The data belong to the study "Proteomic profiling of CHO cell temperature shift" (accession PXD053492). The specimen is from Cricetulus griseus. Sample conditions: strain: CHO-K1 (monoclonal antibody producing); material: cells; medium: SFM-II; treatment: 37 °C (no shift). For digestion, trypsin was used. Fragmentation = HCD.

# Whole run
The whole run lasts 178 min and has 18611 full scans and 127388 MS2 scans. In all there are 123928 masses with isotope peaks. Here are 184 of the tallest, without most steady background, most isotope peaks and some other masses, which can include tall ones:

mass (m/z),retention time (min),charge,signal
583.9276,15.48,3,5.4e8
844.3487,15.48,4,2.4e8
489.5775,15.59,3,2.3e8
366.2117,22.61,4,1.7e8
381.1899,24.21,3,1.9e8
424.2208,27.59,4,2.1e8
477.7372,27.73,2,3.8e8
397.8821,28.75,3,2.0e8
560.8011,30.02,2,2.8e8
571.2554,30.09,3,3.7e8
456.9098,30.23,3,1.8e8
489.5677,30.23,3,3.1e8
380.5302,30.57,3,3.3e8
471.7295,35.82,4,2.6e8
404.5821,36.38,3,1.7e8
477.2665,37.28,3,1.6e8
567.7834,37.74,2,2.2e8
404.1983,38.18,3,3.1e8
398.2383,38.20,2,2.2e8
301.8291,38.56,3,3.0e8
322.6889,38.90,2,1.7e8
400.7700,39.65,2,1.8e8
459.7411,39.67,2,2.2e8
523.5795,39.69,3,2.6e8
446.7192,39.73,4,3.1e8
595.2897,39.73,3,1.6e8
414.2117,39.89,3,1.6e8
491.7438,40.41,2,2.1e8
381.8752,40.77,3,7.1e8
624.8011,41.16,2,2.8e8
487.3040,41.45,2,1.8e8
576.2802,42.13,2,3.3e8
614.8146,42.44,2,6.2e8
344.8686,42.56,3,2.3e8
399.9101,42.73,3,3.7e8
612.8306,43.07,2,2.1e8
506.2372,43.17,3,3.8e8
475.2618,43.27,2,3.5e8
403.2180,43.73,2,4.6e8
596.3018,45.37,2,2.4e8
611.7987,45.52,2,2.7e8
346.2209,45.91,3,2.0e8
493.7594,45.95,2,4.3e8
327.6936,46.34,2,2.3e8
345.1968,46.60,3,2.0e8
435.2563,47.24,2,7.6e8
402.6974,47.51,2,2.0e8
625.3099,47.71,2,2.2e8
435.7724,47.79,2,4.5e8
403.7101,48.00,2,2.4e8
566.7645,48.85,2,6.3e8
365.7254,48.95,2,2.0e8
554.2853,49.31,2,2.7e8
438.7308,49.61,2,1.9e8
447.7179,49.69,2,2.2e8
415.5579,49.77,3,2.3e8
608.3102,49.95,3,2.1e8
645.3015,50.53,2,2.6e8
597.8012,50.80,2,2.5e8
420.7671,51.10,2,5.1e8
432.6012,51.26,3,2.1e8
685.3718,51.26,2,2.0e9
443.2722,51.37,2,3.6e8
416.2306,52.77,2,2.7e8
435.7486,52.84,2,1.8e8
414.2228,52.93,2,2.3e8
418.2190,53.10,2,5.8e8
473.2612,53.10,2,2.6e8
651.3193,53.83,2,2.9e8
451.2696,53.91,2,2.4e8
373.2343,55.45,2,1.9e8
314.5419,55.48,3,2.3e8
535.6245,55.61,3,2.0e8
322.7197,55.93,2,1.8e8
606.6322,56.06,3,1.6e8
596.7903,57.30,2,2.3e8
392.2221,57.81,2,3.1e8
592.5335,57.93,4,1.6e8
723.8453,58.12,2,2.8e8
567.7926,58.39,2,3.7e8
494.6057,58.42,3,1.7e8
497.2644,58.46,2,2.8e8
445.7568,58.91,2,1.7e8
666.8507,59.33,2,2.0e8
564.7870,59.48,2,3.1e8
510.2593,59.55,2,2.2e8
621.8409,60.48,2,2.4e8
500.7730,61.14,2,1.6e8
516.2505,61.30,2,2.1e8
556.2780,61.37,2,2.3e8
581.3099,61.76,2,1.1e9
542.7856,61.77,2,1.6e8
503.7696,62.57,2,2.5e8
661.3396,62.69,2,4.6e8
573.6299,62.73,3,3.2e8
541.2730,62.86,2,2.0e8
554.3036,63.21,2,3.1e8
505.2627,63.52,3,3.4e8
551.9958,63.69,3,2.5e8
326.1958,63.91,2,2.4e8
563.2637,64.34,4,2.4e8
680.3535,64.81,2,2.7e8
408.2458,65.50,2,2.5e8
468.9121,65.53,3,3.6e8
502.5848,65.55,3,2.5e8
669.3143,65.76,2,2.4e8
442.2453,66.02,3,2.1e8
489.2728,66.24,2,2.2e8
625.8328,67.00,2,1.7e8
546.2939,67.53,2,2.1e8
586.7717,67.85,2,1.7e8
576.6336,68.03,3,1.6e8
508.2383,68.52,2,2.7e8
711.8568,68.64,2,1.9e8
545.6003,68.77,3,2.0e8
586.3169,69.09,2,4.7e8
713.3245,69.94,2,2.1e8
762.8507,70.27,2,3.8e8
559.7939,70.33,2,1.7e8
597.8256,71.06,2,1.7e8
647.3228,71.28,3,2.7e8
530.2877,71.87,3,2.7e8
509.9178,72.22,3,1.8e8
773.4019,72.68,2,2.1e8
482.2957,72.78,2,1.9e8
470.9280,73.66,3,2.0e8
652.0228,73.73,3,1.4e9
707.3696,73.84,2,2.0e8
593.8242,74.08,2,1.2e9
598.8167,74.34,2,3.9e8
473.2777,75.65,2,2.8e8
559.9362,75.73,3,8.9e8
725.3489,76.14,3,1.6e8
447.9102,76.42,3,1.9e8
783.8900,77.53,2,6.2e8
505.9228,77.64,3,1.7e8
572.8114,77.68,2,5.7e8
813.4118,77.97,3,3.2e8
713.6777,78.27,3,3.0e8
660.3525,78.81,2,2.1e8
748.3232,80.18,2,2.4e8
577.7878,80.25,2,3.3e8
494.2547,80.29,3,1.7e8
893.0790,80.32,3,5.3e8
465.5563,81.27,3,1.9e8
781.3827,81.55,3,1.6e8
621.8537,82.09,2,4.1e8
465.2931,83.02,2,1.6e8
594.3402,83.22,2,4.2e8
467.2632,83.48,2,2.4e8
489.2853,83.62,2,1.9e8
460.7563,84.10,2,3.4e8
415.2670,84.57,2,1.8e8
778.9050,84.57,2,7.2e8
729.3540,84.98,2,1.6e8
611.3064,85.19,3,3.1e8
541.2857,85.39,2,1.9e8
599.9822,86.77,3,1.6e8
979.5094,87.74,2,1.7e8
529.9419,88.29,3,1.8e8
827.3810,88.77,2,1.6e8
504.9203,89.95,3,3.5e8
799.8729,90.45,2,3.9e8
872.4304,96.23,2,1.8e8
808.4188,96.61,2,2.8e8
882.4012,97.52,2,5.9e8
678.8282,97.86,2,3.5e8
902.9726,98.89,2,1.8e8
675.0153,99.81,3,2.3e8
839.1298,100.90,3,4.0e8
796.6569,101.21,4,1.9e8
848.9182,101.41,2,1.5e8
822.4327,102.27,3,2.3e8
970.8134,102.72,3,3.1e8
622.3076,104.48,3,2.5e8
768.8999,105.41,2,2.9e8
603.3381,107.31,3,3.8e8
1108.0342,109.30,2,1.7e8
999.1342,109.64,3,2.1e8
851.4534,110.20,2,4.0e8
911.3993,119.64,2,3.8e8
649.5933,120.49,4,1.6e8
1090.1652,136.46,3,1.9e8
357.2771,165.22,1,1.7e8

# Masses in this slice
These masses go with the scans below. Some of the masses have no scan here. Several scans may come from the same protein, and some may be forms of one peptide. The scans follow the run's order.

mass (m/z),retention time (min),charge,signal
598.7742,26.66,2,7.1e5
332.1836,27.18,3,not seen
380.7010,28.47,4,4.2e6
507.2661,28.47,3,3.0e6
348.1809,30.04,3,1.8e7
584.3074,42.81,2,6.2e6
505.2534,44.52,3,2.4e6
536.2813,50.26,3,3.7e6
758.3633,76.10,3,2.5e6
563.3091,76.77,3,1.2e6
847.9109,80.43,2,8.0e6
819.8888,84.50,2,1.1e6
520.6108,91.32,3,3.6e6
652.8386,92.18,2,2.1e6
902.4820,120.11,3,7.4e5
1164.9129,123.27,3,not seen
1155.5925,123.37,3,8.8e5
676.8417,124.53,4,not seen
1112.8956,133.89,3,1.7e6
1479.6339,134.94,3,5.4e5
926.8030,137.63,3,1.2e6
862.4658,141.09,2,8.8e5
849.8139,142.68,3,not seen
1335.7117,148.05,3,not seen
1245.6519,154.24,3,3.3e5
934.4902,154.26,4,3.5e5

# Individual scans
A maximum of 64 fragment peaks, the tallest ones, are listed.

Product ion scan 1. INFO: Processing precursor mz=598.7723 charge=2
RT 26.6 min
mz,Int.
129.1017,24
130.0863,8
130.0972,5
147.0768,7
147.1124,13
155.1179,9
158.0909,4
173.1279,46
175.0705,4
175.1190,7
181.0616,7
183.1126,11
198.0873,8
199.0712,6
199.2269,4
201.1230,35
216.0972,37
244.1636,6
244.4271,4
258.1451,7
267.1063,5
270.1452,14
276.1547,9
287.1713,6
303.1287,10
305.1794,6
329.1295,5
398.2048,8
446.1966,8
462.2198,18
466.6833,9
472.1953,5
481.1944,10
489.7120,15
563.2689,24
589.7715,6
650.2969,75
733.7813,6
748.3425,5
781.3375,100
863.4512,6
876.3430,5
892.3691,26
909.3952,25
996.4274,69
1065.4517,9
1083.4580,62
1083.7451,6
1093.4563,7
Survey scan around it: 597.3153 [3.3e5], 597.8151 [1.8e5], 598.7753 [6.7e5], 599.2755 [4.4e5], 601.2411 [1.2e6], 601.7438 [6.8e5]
Match: LSSQMSTGEEK, 0.99
Peak identities:
147.11 → y1 +K
276.15 → y2 +E
462.22 → y4 +GE
563.27 → y5 +T
650.30 → y6 +S
781.34 → y7 +M
909.40 → y8 +Q
996.43 → y9 +S
1083.46 → y10 +S
201.12 → b2 +LS
129.10 → y1-H2O
130.09 → y1-NH3
258.15 → y2-H2O
892.37 → y8-NH3
446.20 → y8-H2O^2
489.71 → y9-H2O^2
1065.45 → y10-H2O
183.11 → b2-H2O
270.15 → b3-H2O
398.20 → b4-H2O
173.13 → a2
589.77 → p-H2O^2
147.08 → internal SS-CO
175.07 → internal SS
198.09 → internal SQ-H2O
216.10 → internal SQ
303.13 → internal SSQ

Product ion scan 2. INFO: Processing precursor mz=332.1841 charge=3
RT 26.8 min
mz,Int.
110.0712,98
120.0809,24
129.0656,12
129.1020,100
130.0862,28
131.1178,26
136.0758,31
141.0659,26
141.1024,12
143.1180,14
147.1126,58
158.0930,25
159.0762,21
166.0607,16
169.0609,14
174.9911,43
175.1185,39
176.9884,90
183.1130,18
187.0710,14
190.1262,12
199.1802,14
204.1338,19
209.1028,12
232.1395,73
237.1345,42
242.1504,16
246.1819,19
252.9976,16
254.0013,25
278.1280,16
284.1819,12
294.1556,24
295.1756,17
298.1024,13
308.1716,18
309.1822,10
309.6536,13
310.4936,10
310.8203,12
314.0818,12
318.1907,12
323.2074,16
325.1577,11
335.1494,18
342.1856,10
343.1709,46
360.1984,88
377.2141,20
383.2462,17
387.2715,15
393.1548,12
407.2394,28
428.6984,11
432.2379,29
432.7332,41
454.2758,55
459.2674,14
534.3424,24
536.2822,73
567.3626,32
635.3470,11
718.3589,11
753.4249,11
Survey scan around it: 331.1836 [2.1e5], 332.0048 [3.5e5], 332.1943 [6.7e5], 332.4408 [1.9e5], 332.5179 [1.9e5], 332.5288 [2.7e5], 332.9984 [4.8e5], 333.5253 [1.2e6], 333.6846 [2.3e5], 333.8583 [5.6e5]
Match: VHGLEVQGR, 0.99
Peak identities:
175.12 → y1 +R
232.14 → y2 +G
360.20 → y3 +Q
459.27 → y4 +V
237.13 → b2 +VH
294.16 → b3 +G
407.24 → b4 +L
536.28 → b5 +E
635.35 → b6 +V
158.09 → y1-NH3
342.19 → y3-H2O
343.17 → y3-NH3
308.17 → internal HGL
110.07 → imm. H

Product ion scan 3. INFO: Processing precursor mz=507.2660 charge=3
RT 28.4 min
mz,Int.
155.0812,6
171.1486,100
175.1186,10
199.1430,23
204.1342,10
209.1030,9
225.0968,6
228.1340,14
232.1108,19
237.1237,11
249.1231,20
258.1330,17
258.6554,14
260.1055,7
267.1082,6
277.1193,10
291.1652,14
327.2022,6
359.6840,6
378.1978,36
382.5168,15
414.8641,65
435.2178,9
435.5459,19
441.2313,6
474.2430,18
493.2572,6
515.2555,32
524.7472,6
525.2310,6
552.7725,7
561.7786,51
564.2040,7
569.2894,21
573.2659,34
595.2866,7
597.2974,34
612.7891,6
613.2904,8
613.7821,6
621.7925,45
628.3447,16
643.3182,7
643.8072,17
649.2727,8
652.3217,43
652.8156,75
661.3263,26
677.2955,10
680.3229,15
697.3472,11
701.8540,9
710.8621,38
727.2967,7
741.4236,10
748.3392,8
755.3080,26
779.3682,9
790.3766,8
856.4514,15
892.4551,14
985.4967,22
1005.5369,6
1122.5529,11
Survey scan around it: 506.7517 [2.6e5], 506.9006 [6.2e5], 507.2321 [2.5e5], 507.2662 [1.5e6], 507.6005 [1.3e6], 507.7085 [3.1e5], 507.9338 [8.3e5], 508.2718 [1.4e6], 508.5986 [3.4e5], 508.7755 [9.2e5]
Match: VVQAHEDIIHSSGK, 0.99
Peak identities:
204.13 → y2 +GK
291.17 → y3 +S
378.20 → y4 +S
515.26 → y5 +H
258.13 → y5^2
628.34 → y6 +I
741.42 → y7 +I
856.45 → y8 +D
985.50 → y9 +E
493.26 → y9^2
1122.55 → y10 +H
561.78 → y10^2
597.30 → y11^2 +A
661.33 → y12^2 +Q
710.86 → y13^2 +V
474.24 → y13^3
199.14 → b2 +VV
327.20 → b3 +Q
779.37 → b7
892.46 → b8 +I
1005.54 → b9 +I
249.12 → y5-H2O^2
552.77 → y10-H2O^2
652.32 → y12-H2O^2
652.82 → y12-NH3^2
701.85 → y13-H2O^2
171.15 → a2
209.10 → internal AH
225.10 → internal HS
228.13 → internal VQ
267.11 → internal HE

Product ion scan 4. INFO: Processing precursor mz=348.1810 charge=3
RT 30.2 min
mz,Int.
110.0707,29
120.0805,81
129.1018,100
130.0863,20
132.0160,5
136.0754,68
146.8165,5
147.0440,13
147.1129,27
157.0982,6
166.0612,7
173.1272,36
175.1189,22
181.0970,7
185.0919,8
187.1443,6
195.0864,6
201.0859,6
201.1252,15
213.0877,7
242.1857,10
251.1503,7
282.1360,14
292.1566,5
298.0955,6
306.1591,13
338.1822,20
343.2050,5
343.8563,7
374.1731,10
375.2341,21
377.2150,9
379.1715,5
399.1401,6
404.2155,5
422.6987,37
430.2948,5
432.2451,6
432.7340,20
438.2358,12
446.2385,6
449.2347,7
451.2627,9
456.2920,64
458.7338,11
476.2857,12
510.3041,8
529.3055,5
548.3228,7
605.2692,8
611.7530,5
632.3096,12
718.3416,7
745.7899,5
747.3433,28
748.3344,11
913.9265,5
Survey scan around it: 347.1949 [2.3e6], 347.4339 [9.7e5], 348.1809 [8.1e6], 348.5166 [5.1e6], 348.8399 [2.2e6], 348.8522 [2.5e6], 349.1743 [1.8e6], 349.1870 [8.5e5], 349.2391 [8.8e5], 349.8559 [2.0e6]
Match: unassigned

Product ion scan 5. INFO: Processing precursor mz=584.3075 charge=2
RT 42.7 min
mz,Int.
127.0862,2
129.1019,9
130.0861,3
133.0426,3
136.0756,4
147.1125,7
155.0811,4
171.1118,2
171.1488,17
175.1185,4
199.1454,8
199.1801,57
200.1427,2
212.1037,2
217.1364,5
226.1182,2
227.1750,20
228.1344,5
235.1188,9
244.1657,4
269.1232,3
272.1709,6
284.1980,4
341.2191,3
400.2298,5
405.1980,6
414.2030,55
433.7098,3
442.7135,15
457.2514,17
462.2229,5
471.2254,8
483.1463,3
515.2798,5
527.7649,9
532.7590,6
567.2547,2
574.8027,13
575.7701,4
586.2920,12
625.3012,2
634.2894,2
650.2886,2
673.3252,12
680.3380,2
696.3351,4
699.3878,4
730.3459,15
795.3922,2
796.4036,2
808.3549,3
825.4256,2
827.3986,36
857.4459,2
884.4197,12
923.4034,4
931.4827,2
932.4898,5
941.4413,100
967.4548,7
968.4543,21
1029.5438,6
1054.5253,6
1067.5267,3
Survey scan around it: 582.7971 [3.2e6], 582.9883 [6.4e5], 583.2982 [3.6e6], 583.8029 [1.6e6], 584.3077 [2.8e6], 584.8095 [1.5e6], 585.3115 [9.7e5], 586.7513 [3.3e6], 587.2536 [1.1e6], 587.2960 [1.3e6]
Match: LLGGPGSEGGAPR, 0.99
Peak identities:
175.12 → y1 +R
272.17 → y2 +P
400.23 → y4 +GA
457.25 → y5 +G
586.29 → y6 +E
673.33 → y7 +S
730.35 → y8 +G
827.40 → y9 +P
414.20 → y9^2
884.42 → y10 +G
442.71 → y10^2
941.44 → y11 +G
471.23 → y11^2
1054.53 → y12 +L
527.76 → y12^2
227.18 → b2 +LL
284.20 → b3 +G
341.22 → b4 +G
405.20 → y9-H2O^2
433.71 → y10-H2O^2
462.22 → y11-H2O^2
199.18 → a2
127.09 → internal GP-CO
155.08 → internal GP
171.11 → internal LG
212.10 → internal GGP
226.12 → internal GAP
228.13 → internal LGG
269.12 → internal GGPG

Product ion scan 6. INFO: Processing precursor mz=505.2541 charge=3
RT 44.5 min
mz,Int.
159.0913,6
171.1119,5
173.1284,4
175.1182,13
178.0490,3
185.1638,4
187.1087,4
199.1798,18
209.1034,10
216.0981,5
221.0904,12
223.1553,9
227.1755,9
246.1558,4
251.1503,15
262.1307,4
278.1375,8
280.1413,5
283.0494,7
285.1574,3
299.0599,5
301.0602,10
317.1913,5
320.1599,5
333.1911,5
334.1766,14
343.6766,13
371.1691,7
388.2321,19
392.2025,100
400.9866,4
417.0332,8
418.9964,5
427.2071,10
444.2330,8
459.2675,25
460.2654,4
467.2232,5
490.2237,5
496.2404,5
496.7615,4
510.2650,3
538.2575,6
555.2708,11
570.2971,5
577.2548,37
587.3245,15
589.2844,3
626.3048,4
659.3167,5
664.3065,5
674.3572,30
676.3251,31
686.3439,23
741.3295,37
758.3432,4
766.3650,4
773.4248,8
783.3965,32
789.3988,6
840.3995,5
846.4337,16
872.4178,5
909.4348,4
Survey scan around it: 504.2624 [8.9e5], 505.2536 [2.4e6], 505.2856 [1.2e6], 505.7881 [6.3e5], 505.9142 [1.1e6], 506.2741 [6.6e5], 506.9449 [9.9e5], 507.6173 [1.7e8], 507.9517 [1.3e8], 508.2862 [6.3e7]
Match: HAAFQADVSQAAAAR, 0.99
Peak identities:
175.12 → y1 +R
246.16 → y2 +A
317.19 → y3 +A
388.23 → y4 +A
459.27 → y5 +A
587.32 → y6 +Q
674.36 → y7 +S
773.42 → y8 +V
209.10 → b2 +HA
280.14 → b3 +A
427.21 → b4 +F
555.27 → b5 +Q
278.14 → b5^2
626.30 → b6 +A
741.33 → b7 +D
371.17 → b7^2
840.40 → b8 +V
570.30 → y6-NH3
262.13 → b3-H2O
285.16 → internal AAAA
Likely co-fragmented peptide: YGLVSEEGR/2 at m/z 505.25, with b2 221.09, b3 334.18, y4 490.22, y5 577.25, y6 676.33, y8 846.43

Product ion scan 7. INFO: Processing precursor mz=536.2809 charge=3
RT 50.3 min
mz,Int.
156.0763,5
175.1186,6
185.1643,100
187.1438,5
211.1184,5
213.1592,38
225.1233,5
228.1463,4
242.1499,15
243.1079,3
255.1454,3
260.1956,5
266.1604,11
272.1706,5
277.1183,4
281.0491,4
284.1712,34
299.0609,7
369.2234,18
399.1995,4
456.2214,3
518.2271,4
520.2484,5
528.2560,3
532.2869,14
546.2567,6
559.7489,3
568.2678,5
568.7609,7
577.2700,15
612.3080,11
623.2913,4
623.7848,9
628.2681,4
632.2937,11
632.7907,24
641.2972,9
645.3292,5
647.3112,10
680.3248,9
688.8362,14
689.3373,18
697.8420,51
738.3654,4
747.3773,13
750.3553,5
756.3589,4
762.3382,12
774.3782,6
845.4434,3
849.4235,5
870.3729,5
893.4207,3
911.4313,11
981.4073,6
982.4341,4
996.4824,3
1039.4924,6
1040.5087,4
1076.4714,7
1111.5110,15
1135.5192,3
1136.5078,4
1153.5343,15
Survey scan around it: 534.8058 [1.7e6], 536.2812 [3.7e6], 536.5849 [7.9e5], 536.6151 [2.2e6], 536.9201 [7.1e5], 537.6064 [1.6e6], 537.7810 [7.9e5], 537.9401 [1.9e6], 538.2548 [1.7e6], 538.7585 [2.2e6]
Match: LVLQNGAHEVFDHK, 0.99
Peak identities:
284.17 → y2 +HK
399.20 → y3 +D
645.33 → y5 +VF
774.38 → y6 +E
911.43 → y7 +H
456.22 → y7^2
1039.49 → y9 +GA
520.25 → y9^2
1153.53 → y10 +N
577.27 → y10^2
641.30 → y11^2 +Q
697.84 → y12^2 +L
747.38 → y13^2 +V
213.16 → b2 +LV
266.16 → y2-H2O
528.26 → y4-H2O
756.36 → y6-H2O
893.42 → y7-H2O
1135.52 → y10-H2O
1136.51 → y10-NH3
568.27 → y10-H2O^2
568.76 → y10-NH3^2
632.29 → y11-H2O^2
632.79 → y11-NH3^2
688.84 → y12-H2O^2
689.34 → y12-NH3^2
738.37 → y13-H2O^2
185.16 → a2
242.15 → internal LQ
243.11 → internal QN

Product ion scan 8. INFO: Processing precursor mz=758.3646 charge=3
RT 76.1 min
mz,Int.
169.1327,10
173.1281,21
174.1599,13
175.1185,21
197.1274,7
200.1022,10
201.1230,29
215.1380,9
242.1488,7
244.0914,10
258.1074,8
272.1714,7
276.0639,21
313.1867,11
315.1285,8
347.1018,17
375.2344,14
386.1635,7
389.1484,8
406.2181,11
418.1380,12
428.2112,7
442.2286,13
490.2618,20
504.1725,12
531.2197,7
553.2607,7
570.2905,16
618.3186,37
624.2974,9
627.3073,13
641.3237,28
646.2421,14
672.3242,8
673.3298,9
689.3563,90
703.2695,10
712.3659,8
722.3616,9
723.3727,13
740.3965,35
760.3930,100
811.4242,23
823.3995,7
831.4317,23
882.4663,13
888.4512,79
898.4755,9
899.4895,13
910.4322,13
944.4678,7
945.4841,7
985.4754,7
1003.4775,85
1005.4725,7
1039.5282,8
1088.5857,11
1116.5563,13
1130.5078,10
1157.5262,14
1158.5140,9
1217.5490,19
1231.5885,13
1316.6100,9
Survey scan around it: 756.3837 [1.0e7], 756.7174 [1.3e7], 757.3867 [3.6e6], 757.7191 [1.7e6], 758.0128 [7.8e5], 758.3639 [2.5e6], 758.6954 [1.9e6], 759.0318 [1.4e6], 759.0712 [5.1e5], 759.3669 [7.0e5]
Match: LAQEGAAVAAC(cam)DLDGAAAQDTVR, 0.99
Peak identities:
175.12 → y1 +R
375.23 → y3 +TV
490.26 → y4 +D
618.32 → y5 +Q
689.36 → y6 +A
760.39 → y7 +A
831.43 → y8 +A
888.45 → y9 +G
1003.48 → y10 +D
1116.56 → y11 +L
1231.59 → y12 +D
313.19 → b3 +LAQ
442.23 → b4 +E
570.29 → b6 +GA
641.32 → b7 +A
740.40 → b8 +V
811.42 → b9 +A
882.47 → b10 +A
1157.53 → b12 +C(cam)D
672.32 → y6-NH3
985.48 → y10-H2O
553.26 → b6-NH3
624.30 → b7-NH3
723.37 → b8-NH3
173.13 → internal TV-CO
200.10 → internal AQ
201.12 → internal TV
242.15 → internal AAV
244.09 → internal QD
258.11 → internal QE
276.06 → internal C(cam)D
315.13 → internal QEG
347.10 → internal AC(cam)D
386.16 → internal AQEG
389.15 → internal C(cam)DL
418.14 → internal AAC(cam)D
504.17 → internal C(cam)DLD

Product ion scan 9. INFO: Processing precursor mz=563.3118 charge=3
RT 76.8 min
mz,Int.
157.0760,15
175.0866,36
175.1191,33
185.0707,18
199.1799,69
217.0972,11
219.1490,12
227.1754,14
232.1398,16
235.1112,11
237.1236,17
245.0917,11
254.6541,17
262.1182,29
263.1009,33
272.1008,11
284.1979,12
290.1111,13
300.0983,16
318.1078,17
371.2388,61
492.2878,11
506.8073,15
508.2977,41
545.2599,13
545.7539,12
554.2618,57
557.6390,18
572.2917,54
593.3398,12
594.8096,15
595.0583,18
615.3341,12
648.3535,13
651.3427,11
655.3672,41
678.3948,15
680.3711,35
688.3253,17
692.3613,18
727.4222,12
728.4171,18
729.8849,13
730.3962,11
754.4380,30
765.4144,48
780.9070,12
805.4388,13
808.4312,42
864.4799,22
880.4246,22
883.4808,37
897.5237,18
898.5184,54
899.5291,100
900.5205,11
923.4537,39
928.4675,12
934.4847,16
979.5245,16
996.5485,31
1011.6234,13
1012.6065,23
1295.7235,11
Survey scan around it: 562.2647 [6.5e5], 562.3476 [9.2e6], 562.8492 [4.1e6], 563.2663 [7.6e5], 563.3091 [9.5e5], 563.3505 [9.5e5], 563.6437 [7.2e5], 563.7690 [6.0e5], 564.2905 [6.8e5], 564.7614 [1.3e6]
Match: KTYGEILEVFHPVR, 0.99
Peak identities:
175.12 → y1 +R
371.24 → y3 +PV
508.30 → y4 +H
254.65 → y4^2
655.37 → y5 +F
754.44 → y6 +V
883.48 → y7 +E
996.55 → y8 +L
1295.72 → y11 +GEI
648.35 → y11^2
729.88 → y12^2 +Y
692.36 → b6
805.44 → b7 +L
934.48 → b8 +E
979.52 → y8-NH3
557.64 → p-NH3^3

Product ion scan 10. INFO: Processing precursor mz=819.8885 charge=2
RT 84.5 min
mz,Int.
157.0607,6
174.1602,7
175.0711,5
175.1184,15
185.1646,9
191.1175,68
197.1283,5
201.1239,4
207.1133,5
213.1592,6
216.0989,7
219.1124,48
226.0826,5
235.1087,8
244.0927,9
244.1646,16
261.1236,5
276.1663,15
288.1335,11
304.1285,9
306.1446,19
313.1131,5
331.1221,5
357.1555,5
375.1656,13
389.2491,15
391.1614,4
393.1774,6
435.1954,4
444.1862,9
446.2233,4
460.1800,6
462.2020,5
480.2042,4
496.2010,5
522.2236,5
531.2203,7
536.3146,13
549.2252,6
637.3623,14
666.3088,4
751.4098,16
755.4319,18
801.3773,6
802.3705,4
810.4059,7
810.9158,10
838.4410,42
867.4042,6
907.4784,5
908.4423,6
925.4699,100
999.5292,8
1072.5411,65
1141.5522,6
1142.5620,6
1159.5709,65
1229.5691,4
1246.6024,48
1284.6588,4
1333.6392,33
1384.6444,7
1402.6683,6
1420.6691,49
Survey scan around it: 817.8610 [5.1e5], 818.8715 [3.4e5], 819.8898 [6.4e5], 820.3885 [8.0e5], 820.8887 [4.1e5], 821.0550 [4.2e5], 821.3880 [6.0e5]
Match: AFSSSSFSSNTFLTR, 0.99
Peak identities:
175.12 → y1 +R
276.17 → y2 +T
389.25 → y3 +L
536.31 → y4 +F
637.36 → y5 +T
751.41 → y6 +N
838.44 → y7 +S
925.47 → y8 +S
1072.54 → y9 +F
1159.57 → y10 +S
1246.60 → y11 +S
1333.64 → y12 +S
1420.67 → y13 +S
219.11 → b2 +AF
306.14 → b3 +S
393.18 → b4 +S
480.20 → b5 +S
908.44 → y8-NH3
1141.55 → y10-H2O
1229.57 → y11-NH3
1402.67 → y13-H2O
288.13 → b3-H2O
375.17 → b4-H2O
462.20 → b5-H2O
549.23 → b6-H2O
191.12 → a2
157.06 → internal SS-H2O
175.07 → internal SS
207.11 → internal FS-CO
216.10 → internal NT
235.11 → internal FS
1142.56 → y10-H2O iso1

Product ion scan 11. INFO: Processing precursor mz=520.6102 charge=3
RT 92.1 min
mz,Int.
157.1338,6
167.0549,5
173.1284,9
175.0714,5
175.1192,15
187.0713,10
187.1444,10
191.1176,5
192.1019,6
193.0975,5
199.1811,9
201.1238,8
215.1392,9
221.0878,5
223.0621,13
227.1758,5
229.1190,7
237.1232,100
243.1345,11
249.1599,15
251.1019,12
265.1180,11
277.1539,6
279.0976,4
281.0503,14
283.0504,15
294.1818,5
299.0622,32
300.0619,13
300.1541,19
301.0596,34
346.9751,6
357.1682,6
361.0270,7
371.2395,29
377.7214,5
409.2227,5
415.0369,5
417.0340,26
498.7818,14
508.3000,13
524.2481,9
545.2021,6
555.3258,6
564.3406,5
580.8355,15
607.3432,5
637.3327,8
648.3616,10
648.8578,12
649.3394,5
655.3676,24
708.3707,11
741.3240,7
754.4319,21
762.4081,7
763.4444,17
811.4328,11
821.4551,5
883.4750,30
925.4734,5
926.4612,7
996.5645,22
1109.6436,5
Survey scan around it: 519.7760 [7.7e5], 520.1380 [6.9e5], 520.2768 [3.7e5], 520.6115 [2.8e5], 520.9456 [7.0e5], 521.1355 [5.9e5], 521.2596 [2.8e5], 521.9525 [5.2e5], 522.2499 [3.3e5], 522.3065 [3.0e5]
Relative to scan 9, this peptide measures about 128.10 Da lighter. Recurring here: scan 9's y1, y3, y4, y5, y6, y7, y8 and y11^2.
Match: TYGEILEVFHPVR, 0.99
Peak identities:
175.12 → y1 +R
371.24 → y3 +PV
508.30 → y4 +H
655.37 → y5 +F
754.43 → y6 +V
377.72 → y6^2
883.48 → y7 +E
996.56 → y8 +L
498.78 → y8^2
1109.64 → y9 +I
555.33 → y9^2
648.36 → y11^2 +GE
265.12 → b2 +TY
237.12 → a2
300.15 → internal GEI
648.86 → y11^2 iso1

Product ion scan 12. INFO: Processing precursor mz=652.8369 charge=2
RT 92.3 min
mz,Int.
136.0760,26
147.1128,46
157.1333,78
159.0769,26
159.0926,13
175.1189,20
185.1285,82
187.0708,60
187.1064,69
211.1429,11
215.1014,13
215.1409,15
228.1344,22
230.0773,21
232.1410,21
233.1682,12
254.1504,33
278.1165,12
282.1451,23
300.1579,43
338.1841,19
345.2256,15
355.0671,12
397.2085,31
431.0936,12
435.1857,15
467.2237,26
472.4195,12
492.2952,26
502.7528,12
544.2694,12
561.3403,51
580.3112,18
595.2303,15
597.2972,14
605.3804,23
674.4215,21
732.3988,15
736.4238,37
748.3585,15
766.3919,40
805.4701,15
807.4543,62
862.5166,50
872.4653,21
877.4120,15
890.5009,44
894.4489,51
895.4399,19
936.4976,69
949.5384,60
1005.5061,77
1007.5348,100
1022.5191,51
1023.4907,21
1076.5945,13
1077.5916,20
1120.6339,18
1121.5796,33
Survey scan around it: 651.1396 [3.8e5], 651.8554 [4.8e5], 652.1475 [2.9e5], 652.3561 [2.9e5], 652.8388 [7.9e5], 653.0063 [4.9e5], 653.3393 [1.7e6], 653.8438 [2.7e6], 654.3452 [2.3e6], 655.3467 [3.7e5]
Match: EGIDSEIGPFIK, 0.98
Peak identities:
147.11 → y1 +K
561.34 → y5
674.42 → y6 +I
890.50 → y8 +SE
1005.51 → y9 +D
187.07 → b2 +EG
300.16 → b3 +I
282.15 → b3-H2O
159.08 → a2
397.21 → internal EIGP

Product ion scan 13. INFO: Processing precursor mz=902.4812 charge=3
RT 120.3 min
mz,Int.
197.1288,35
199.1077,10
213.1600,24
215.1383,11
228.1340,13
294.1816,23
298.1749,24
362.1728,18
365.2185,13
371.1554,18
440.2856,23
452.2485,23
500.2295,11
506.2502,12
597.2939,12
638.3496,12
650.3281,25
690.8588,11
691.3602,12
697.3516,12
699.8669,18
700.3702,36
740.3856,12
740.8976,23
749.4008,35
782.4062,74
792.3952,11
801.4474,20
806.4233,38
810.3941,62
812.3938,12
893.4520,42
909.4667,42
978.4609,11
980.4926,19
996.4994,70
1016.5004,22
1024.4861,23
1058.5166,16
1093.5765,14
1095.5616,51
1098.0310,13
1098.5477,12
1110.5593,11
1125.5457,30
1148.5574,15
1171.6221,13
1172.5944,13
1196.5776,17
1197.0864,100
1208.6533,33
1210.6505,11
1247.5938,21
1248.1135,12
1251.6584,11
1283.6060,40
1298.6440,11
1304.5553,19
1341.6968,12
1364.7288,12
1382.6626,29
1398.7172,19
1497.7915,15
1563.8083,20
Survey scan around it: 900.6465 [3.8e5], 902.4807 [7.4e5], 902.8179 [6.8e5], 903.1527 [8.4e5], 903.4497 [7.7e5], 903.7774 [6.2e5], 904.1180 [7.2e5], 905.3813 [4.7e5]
Match: KPTLPYTPGTDVAGVIVSVGDSVSAFK, 0.99
Peak identities:
294.18 → y2 +FK
365.22 → y3 +A
452.25 → y4 +S
638.35 → y6 +SV
810.39 → y8 +GD
909.47 → y9 +V
996.50 → y10 +S
1095.56 → y11 +V
1208.65 → y12 +I
1364.73 → y14 +GV
440.29 → b4
801.45 → b7 +PYT
1341.70 → b13
1398.72 → b14 +G
699.87 → b14^2
1497.79 → b15 +V
749.40 → b15^2
792.40 → y8-H2O
690.86 → b14-H2O^2
691.36 → b14-NH3^2
740.39 → b15-H2O^2
740.90 → b15-NH3^2
228.13 → internal VAG
362.17 → internal PYT
371.16 → internal PGTD
Likely co-fragmented peptide: LTTPTYGDLNHLVSATMSGVTTC(cam)LR/3 at m/z 903.45, with b2 215.14, y5 650.33, y8 893.45, y9 1024.49, y11 1196.58, y12 1283.61

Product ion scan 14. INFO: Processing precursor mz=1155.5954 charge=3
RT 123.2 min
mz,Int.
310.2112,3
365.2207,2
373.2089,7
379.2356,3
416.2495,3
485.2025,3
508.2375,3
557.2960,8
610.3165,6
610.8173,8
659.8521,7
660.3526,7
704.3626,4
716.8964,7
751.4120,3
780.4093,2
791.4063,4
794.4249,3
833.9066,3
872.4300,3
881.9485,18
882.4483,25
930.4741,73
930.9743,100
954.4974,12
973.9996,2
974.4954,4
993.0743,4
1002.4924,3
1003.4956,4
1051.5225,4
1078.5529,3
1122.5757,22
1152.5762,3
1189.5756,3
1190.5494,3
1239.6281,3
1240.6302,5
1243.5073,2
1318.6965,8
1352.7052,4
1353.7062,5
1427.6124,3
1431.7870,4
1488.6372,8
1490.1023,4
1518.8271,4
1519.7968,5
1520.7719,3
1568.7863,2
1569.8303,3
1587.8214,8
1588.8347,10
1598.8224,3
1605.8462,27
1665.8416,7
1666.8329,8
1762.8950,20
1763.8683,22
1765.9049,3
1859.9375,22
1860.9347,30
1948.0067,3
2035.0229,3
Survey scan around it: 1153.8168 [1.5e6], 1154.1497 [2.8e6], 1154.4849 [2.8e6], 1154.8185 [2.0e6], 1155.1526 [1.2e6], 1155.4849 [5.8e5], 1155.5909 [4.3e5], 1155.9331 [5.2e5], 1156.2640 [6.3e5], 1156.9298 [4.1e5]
Match: KILDPNSGEPAPVLSSPPPTDLSTFLSFPSPEK, 0.99
Peak identities:
373.21 → y3 +PEK
557.30 → y5 +PS
704.36 → y6 +F
791.41 → y7 +S
1152.58 → y10 +TFL
1239.63 → y11 +S
1352.71 → y12 +L
1568.79 → y14 +TD
1665.84 → y15 +P
1762.90 → y16 +P
881.95 → y16^2
1859.94 → y17 +P
930.47 → y17^2
974.00 → y18^2 +S
954.50 → b9
1051.52 → b10 +P
1122.58 → b11 +A
610.32 → b12^2 +P
1318.70 → b13 +V
659.85 → b13^2
1431.79 → b14 +L
1518.83 → b15 +S
1605.85 → b16 +S
751.41 → b7-NH3
1587.82 → b16-H2O
1588.83 → b16-NH3
794.42 → b16-H2O^2
310.21 → internal PVL
365.22 → internal PAPV
485.20 → internal PNSGE
508.24 → internal PPPTD
610.82 → b12^2 iso1
660.35 → b13^2 iso1
882.45 → y16^2 iso1
930.97 → y17^2 iso1
974.50 → y18^2 iso1
1353.71 → y12 iso1
1666.83 → y15 iso1
1860.93 → y17 iso1

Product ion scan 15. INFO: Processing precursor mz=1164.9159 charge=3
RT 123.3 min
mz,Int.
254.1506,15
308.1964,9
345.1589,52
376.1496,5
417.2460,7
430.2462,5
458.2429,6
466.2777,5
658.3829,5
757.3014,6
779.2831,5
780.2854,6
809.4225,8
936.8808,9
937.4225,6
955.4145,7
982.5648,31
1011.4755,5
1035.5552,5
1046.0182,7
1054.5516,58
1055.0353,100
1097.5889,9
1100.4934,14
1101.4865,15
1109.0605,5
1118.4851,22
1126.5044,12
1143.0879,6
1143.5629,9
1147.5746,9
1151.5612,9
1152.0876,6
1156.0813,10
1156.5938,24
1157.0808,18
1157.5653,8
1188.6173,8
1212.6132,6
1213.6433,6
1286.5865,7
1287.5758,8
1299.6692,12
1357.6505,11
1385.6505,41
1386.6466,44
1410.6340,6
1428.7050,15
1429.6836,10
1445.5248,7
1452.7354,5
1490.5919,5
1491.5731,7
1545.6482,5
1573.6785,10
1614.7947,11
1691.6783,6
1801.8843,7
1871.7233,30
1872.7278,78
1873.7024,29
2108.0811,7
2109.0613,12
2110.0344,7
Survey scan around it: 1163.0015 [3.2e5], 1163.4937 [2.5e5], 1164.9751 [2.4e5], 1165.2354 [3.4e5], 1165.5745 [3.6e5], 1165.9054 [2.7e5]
Match: IHC(cam)NITESYPAVPPIWSVESDDPNLAAVLER, 0.90
Peak identities:
417.25 → y3 +LER
658.38 → y6 +AAV
982.56 → y9 +PNL
1097.59 → y10 +D
1212.61 → y11 +D
1299.67 → y12 +S
1428.71 → y13 +E
1614.79 → y15 +SV
2108.08 → y19
1054.55 → y19^2
955.41 → b8
1118.49 → b9 +Y
1286.59 → b11 +PA
1385.65 → b12 +V
1046.02 → y19-NH3^2
937.42 → b8-H2O
1100.49 → b9-H2O
1101.49 → b9-NH3
1357.65 → a12
308.20 → internal PPI
1386.65 → b12 iso1

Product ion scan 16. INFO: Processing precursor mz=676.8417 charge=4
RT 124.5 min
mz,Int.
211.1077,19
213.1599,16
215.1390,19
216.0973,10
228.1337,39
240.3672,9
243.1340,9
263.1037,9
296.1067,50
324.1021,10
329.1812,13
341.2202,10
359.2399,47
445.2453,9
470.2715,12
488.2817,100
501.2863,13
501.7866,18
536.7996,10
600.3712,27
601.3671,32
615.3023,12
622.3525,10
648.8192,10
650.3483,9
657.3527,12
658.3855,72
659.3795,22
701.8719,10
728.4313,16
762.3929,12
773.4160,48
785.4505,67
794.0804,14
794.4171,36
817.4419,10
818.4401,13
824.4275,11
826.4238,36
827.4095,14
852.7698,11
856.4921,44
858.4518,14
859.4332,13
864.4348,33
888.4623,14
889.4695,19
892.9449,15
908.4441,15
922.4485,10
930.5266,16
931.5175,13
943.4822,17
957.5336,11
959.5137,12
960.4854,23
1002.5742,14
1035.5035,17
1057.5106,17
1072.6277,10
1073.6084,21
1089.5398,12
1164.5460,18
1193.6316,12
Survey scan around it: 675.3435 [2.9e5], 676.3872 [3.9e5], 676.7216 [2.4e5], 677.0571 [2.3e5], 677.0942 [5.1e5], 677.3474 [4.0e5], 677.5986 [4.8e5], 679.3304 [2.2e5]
Match: LNTAEDAKDVIKEIEDFDGLEALR, 0.99
Peak identities:
359.24 → y3 +ALR
488.28 → y4 +E
601.37 → y5 +L
658.39 → y6 +G
773.42 → y7 +D
1035.50 → y9 +DF
1164.55 → y10 +E
824.43 → y14^2
826.42 → y22^3
864.43 → y23^3 +N
228.13 → b2 +LN
329.18 → b3 +T
1057.51 → b10
892.94 → b16^2
470.27 → y4-H2O
211.11 → b2-NH3
762.39 → b14-NH3^2
215.14 → internal EI-CO
216.10 → internal NT
243.13 → internal EI
263.10 → internal DF
Likely co-fragmented peptide: LVQIEYALAAVAGGAPSVGIK/3 at m/z 676.39, with b2 213.16, b3 341.22, y6 600.37, y8 728.43, y9 785.45, b7 817.44, y10 856.49, b8 930.53

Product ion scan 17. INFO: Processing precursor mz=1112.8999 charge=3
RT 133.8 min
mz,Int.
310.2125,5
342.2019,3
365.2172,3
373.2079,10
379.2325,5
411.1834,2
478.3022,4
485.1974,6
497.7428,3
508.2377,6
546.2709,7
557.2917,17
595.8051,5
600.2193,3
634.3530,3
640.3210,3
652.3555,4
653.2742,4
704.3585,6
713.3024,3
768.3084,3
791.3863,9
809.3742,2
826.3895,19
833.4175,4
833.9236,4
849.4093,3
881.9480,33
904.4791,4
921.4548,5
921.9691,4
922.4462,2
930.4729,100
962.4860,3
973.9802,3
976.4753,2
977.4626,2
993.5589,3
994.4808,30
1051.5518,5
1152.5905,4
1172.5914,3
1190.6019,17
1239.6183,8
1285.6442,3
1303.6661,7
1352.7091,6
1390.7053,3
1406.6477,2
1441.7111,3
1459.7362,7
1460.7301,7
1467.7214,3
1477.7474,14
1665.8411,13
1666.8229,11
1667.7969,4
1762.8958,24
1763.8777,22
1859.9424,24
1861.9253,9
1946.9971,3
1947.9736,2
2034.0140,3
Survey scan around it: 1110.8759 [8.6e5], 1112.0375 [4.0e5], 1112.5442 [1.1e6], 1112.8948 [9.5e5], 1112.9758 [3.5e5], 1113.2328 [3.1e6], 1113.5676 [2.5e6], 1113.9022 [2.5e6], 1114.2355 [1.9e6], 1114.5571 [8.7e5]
Relative to scan 14, the neutral mass is about 128.09 Da lighter. Shared peaks include that scan's y11, y12, y15, y16, y16^2, y17, y17^2 and y18^2. Moved by the same mass: that scan's b11 to 994.48 (b10 here), b13 to 1190.60 (b12 here), b16 to 1477.75 (b15 here).
Match: ILDPNSGEPAPVLSSPPPTDLSTFLSFPSPEK, 0.99
Peak identities:
373.21 → y3 +PEK
557.29 → y5 +PS
704.36 → y6 +F
791.39 → y7 +S
904.48 → y8 +L
1051.55 → y9 +F
1152.59 → y10 +T
1239.62 → y11 +S
1352.71 → y12 +L
1467.72 → y13 +D
1665.84 → y15 +PT
833.42 → y15^2
1762.90 → y16 +P
881.95 → y16^2
1859.94 → y17 +P
930.47 → y17^2
1947.00 → y18 +S
973.98 → y18^2
2034.01 → y19 +S
342.20 → b3 +ILD
640.32 → b6 +PNS
826.39 → b8 +GE
994.48 → b10 +PA
1190.60 → b12 +PV
1303.67 → b13 +L
1390.71 → b14 +S
1477.75 → b15 +S
921.45 → y17-H2O^2
921.97 → y17-NH3^2
809.37 → b8-NH3
976.48 → b10-H2O
977.46 → b10-NH3
1172.59 → b12-H2O
1459.74 → b15-H2O
1460.73 → b15-NH3
310.21 → internal PVL
365.22 → internal PAPV
411.18 → internal PPTD
478.30 → internal PAPVL
485.20 → internal PNSGE
508.24 → internal PPPTD
833.92 → y15^2 iso1

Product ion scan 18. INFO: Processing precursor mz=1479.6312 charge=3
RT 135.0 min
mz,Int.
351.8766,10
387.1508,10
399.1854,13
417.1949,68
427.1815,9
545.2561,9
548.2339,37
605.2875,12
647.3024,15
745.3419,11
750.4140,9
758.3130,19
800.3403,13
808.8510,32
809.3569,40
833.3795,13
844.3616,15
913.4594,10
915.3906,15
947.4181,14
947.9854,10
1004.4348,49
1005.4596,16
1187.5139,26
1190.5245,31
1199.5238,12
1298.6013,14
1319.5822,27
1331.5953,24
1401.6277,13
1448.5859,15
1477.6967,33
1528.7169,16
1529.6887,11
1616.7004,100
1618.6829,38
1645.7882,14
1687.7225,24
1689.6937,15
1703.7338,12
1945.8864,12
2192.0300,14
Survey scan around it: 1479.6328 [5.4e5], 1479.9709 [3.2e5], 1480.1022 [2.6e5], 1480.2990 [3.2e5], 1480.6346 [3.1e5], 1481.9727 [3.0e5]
Match: NQPYIDDEWSGLN(deam)GLSSADPSSDWNAPAEEWGNWVDEER, 0.50; else NQPYIDDEWSGLNGLSSADPSSDWNAPAEEWGNWVDEER as its M+1 isotope, 0.30; else N(deam)QPYIDDEWSGLNGLSSADPSSDWNAPAEEWGNWVDEER, 0.05
The extra dalton could be deamidation or an isotope peak.
Peak identities, assuming the first:
548.23 → y4
647.30 → y5 +V
833.38 → y6 +W
417.19 → y6^2
947.42 → y7 +N
1004.43 → y8 +G
1190.52 → y9 +W
1319.58 → y10 +E
1448.59 → y11 +E
1616.70 → y13 +PA
808.85 → y13^2
1687.72 → y14 +A
844.36 → y14^2
1187.51 → y20^2
1703.73 → b15
800.34 → y13-NH3^2
387.15 → internal DPSS
427.18 → internal PAEE
809.36 → y13^2 iso1

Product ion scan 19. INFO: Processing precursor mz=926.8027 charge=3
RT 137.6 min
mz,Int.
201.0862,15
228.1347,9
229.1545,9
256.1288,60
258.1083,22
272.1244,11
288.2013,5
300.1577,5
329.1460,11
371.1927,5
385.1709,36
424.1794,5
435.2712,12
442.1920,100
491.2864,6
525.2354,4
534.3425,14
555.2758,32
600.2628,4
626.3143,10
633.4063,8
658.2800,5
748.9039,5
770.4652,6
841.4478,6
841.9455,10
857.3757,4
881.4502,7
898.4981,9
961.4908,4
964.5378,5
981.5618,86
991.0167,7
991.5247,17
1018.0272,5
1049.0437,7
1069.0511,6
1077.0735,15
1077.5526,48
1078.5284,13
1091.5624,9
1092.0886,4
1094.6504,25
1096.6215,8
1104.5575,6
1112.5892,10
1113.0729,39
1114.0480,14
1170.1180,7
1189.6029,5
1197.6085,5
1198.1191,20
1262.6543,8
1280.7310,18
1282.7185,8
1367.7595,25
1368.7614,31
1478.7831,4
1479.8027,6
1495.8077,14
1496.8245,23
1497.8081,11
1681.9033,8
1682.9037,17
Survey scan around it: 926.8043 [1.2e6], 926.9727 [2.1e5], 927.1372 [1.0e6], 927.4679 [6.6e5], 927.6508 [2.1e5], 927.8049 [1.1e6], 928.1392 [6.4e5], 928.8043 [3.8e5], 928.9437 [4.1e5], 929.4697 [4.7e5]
Match: (ac)-AAAEGLAGDGELWQSWLPNHVVFLR, 0.99
Peak identities:
288.20 → y2 +LR
435.27 → y3 +F
534.34 → y4 +V
633.41 → y5 +V
770.47 → y6 +H
981.56 → y8 +PN
491.29 → y8^2
1094.65 → y9 +L
1280.73 → y10 +W
1367.76 → y11 +S
1495.81 → y12 +Q
1681.90 → y13 +W
841.45 → y13^2
991.02 → y16^2 +GEL
1112.59 → y19^2 +AGD
1197.61 → y21^2 +GL
256.13 → b3 +(ac)-AAA
385.17 → b4 +E
442.19 → b5 +G
555.28 → b6 +L
626.31 → b7 +A
964.54 → y8-NH3
1478.78 → y12-NH3
424.18 → b5-H2O
1114.05 → b21-H2O^2
228.13 → a3
201.09 → internal AE
258.11 → internal AEG
272.12 → internal AAE
300.16 → internal EGL
329.15 → internal AAEG
371.19 → internal AEGL
841.95 → y13^2 iso1
1368.76 → y11 iso1

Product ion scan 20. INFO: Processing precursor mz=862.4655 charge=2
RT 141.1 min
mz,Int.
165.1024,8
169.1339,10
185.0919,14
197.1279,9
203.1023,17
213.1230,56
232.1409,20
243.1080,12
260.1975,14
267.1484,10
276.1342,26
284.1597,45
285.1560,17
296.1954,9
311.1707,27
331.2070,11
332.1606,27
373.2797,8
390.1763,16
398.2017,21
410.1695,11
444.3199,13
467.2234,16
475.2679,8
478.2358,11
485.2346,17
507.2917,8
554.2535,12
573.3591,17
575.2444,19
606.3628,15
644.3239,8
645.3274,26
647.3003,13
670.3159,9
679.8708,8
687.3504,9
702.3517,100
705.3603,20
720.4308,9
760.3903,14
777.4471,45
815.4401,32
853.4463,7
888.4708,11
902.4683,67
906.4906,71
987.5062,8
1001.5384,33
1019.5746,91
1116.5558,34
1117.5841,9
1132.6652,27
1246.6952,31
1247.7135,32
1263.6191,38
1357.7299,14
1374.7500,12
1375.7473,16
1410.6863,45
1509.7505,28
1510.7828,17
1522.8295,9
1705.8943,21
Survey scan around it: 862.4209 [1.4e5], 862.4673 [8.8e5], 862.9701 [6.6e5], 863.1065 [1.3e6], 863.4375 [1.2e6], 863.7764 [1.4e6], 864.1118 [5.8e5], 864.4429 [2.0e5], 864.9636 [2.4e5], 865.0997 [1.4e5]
Match: TTFQNLIEGFEALLK, 0.99
Peak identities:
260.20 → y2 +LK
373.28 → y3 +L
444.32 → y4 +A
573.36 → y5 +E
720.43 → y6 +F
777.45 → y7 +G
906.49 → y8 +E
1019.57 → y9 +I
1132.67 → y10 +L
1246.70 → y11 +N
1374.75 → y12 +Q
203.10 → b2 +TT
478.24 → b4 +FQ
705.36 → b6 +NL
888.47 → y8-H2O
1357.73 → y12-NH3
185.09 → b2-H2O
332.16 → b3-H2O
575.24 → b5-NH3
687.35 → b6-H2O
853.45 → p-H2O^2
390.18 → internal FQN
1375.75 → y12 iso1

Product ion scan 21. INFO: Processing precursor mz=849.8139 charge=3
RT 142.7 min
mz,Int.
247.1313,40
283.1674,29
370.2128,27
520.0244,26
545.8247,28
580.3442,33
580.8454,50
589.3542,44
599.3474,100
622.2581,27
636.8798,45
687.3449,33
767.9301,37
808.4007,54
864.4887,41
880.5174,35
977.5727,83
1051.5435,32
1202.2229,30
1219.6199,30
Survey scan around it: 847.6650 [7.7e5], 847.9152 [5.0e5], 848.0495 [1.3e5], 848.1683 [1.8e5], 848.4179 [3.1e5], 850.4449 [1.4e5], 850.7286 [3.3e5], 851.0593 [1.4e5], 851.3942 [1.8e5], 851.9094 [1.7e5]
Match: LRSEIPPALISLGEGLITAGAQLVE, 0.90
Peak identities:
247.13 → y2 +VE
599.35 → b5
864.49 → b8 +PPA
977.57 → b9 +L
545.82 → b10^2 +I
589.35 → b11^2 +S
880.52 → b17^2
580.34 → b11-H2O^2
580.85 → b11-NH3^2
636.88 → b12-H2O^2

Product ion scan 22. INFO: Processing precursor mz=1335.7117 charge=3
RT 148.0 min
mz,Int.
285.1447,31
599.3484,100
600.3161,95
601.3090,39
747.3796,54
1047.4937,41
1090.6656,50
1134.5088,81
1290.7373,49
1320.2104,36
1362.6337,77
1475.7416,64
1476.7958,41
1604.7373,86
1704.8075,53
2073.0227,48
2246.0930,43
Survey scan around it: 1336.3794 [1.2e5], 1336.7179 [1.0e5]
Match: LRSEIPPALISLGEGLITAGAQLVELDLSDNAFGPDGVR as its M+1 isotope, 0.85
Peak identities:
600.32 → y6
747.38 → y7 +F
1047.49 → y10 +DNA
1134.51 → y11 +S
1362.63 → y13 +DL
1475.74 → y14 +L
1604.74 → y15 +E
2073.02 → y20
599.35 → b5
1090.67 → b10

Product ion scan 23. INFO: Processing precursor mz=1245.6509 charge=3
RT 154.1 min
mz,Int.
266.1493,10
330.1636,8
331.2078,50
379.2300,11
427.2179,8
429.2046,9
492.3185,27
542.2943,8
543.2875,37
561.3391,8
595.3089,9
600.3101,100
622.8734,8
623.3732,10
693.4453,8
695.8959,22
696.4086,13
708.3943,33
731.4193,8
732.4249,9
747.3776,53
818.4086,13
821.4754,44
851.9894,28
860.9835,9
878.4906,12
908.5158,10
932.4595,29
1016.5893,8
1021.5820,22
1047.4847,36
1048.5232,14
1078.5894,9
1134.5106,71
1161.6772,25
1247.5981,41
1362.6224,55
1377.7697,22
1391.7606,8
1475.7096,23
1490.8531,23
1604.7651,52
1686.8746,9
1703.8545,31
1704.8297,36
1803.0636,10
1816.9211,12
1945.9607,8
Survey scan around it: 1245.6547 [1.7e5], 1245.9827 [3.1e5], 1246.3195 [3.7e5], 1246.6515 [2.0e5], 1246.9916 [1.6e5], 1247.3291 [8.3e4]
Match: SEIPPALISLGEGLITAGAQLVELDLSDNAFGPDGVR, 0.99
Peak identities:
331.21 → y3 +GVR
543.29 → y5 +PD
600.31 → y6 +G
747.38 → y7 +F
818.41 → y8 +A
932.46 → y9 +N
1047.48 → y10 +D
1134.51 → y11 +S
1247.60 → y12 +L
1362.62 → y13 +D
1475.71 → y14 +L
1604.77 → y15 +E
1703.85 → y16 +V
1816.92 → y17 +L
330.16 → b3 +SEI
427.22 → b4 +P
595.31 → b6 +PA
708.39 → b7 +L
821.48 → b8 +I
908.52 → b9 +S
1021.58 → b10 +L
1377.77 → b14
1490.85 → b15 +I
429.20 → y4-NH3
266.15 → internal PPA
492.32 → internal PPALI

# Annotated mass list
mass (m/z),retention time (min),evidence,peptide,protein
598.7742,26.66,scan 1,LSSQMSTGEEK,Mtdh
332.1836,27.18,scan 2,VHGLEVQGR,Mtarc1
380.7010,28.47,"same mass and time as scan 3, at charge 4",VVQAHEDIIHSSGK,Cryz
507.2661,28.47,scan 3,VVQAHEDIIHSSGK,Cryz
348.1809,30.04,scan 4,unknown,-
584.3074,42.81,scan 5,LLGGPGSEGGAPR,Estradiol 17-beta-dehydrogenase 8 (G3HQR9)
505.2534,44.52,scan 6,HAAFQADVSQAAAAR,Estradiol 17-beta-dehydrogenase 8 (G3HQR9)
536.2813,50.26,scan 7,LVLQNGAHEVFDHK,Cryz
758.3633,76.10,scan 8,LAQEGAAVAAC(cam)DLDGAAAQDTVR,Estradiol 17-beta-dehydrogenase 8 (G3HQR9)
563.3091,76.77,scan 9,KTYGEILEVFHPVR,Ndufc2
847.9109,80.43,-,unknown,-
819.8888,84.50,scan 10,AFSSSSFSSNTFLTR,Rangap1
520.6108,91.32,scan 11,TYGEILEVFHPVR,Ndufc2
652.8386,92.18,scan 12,EGIDSEIGPFIK,Jak1
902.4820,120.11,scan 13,KPTLPYTPGTDVAGVIVSVGDSVSAFK,Cryz
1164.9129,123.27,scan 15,IHC(cam)NITESYPAVPPIWSVESDDPNLAAVLER,Ube2q1
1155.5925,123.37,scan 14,KILDPNSGEPAPVLSSPPPTDLSTFLSFPSPEK,Rangap1
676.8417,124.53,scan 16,LNTAEDAKDVIKEIEDFDGLEALR,Rangap1
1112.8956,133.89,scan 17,ILDPNSGEPAPVLSSPPPTDLSTFLSFPSPEK,Rangap1
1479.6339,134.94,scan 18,NQPYIDDEWSGLN(deam)GLSSADPSSDWNAPAEEWGNWVDEER (uncertain),Mtdh
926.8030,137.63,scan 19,(ac)-AAAEGLAGDGELWQSWLPNHVVFLR,Nup88
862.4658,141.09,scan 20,TTFQNLIEGFEALLK,Jak1
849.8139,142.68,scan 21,LRSEIPPALISLGEGLITAGAQLVE,Rangap1
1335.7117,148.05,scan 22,LRSEIPPALISLGEGLITAGAQLVELDLSDNAFGPDGVR as its M+1 isotope,Rangap1
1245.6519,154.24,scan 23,SEIPPALISLGEGLITAGAQLVELDLSDNAFGPDGVR,Rangap1
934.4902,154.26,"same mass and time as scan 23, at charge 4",SEIPPALISLGEGLITAGAQLVELDLSDNAFGPDGVR,Rangap1

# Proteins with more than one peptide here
- Scans 1 and 18: 2 peptides of Metadherin (Mtdh, A0A8C2QFL3). These scans cover residues 298-308 and 376-414 of its 587 residues.
- Scans 3, 7 and 13: 3 peptides of Quinone oxidoreductase (Cryz, A0A061INT9). These scans cover residues 62-88, 188-201 and 308-321 of its 329 residues.
- Scans 5, 6 and 8: 3 peptides of Estradiol 17-beta-dehydrogenase 8 (I79_013175, G3HQR9). These scans cover residues 29-64 and 67-81 of its 265 residues.
- Scans 9 and 11: 2 peptides of NADH dehydrogenase [ubiquinone] 1 subunit C2 (Ndufc2, G3I5D2). These scans cover residues 107-120 of its 120 residues.
- Scans 10, 14, 16, 17, 21, 22 and 23: 7 peptides of Ran GTPase-activating protein 1 (Rangap1, A0A9J7FLS2). These scans cover residues 32-55, 92-130, 412-444 and 500-514 of its 586 residues.
- Scans 12 and 20: 2 peptides of Tyrosine-protein kinase (Jak1, A0A8C2LLJ5). These scans cover residues 723-734 and 1138-1152 of its 1152 residues.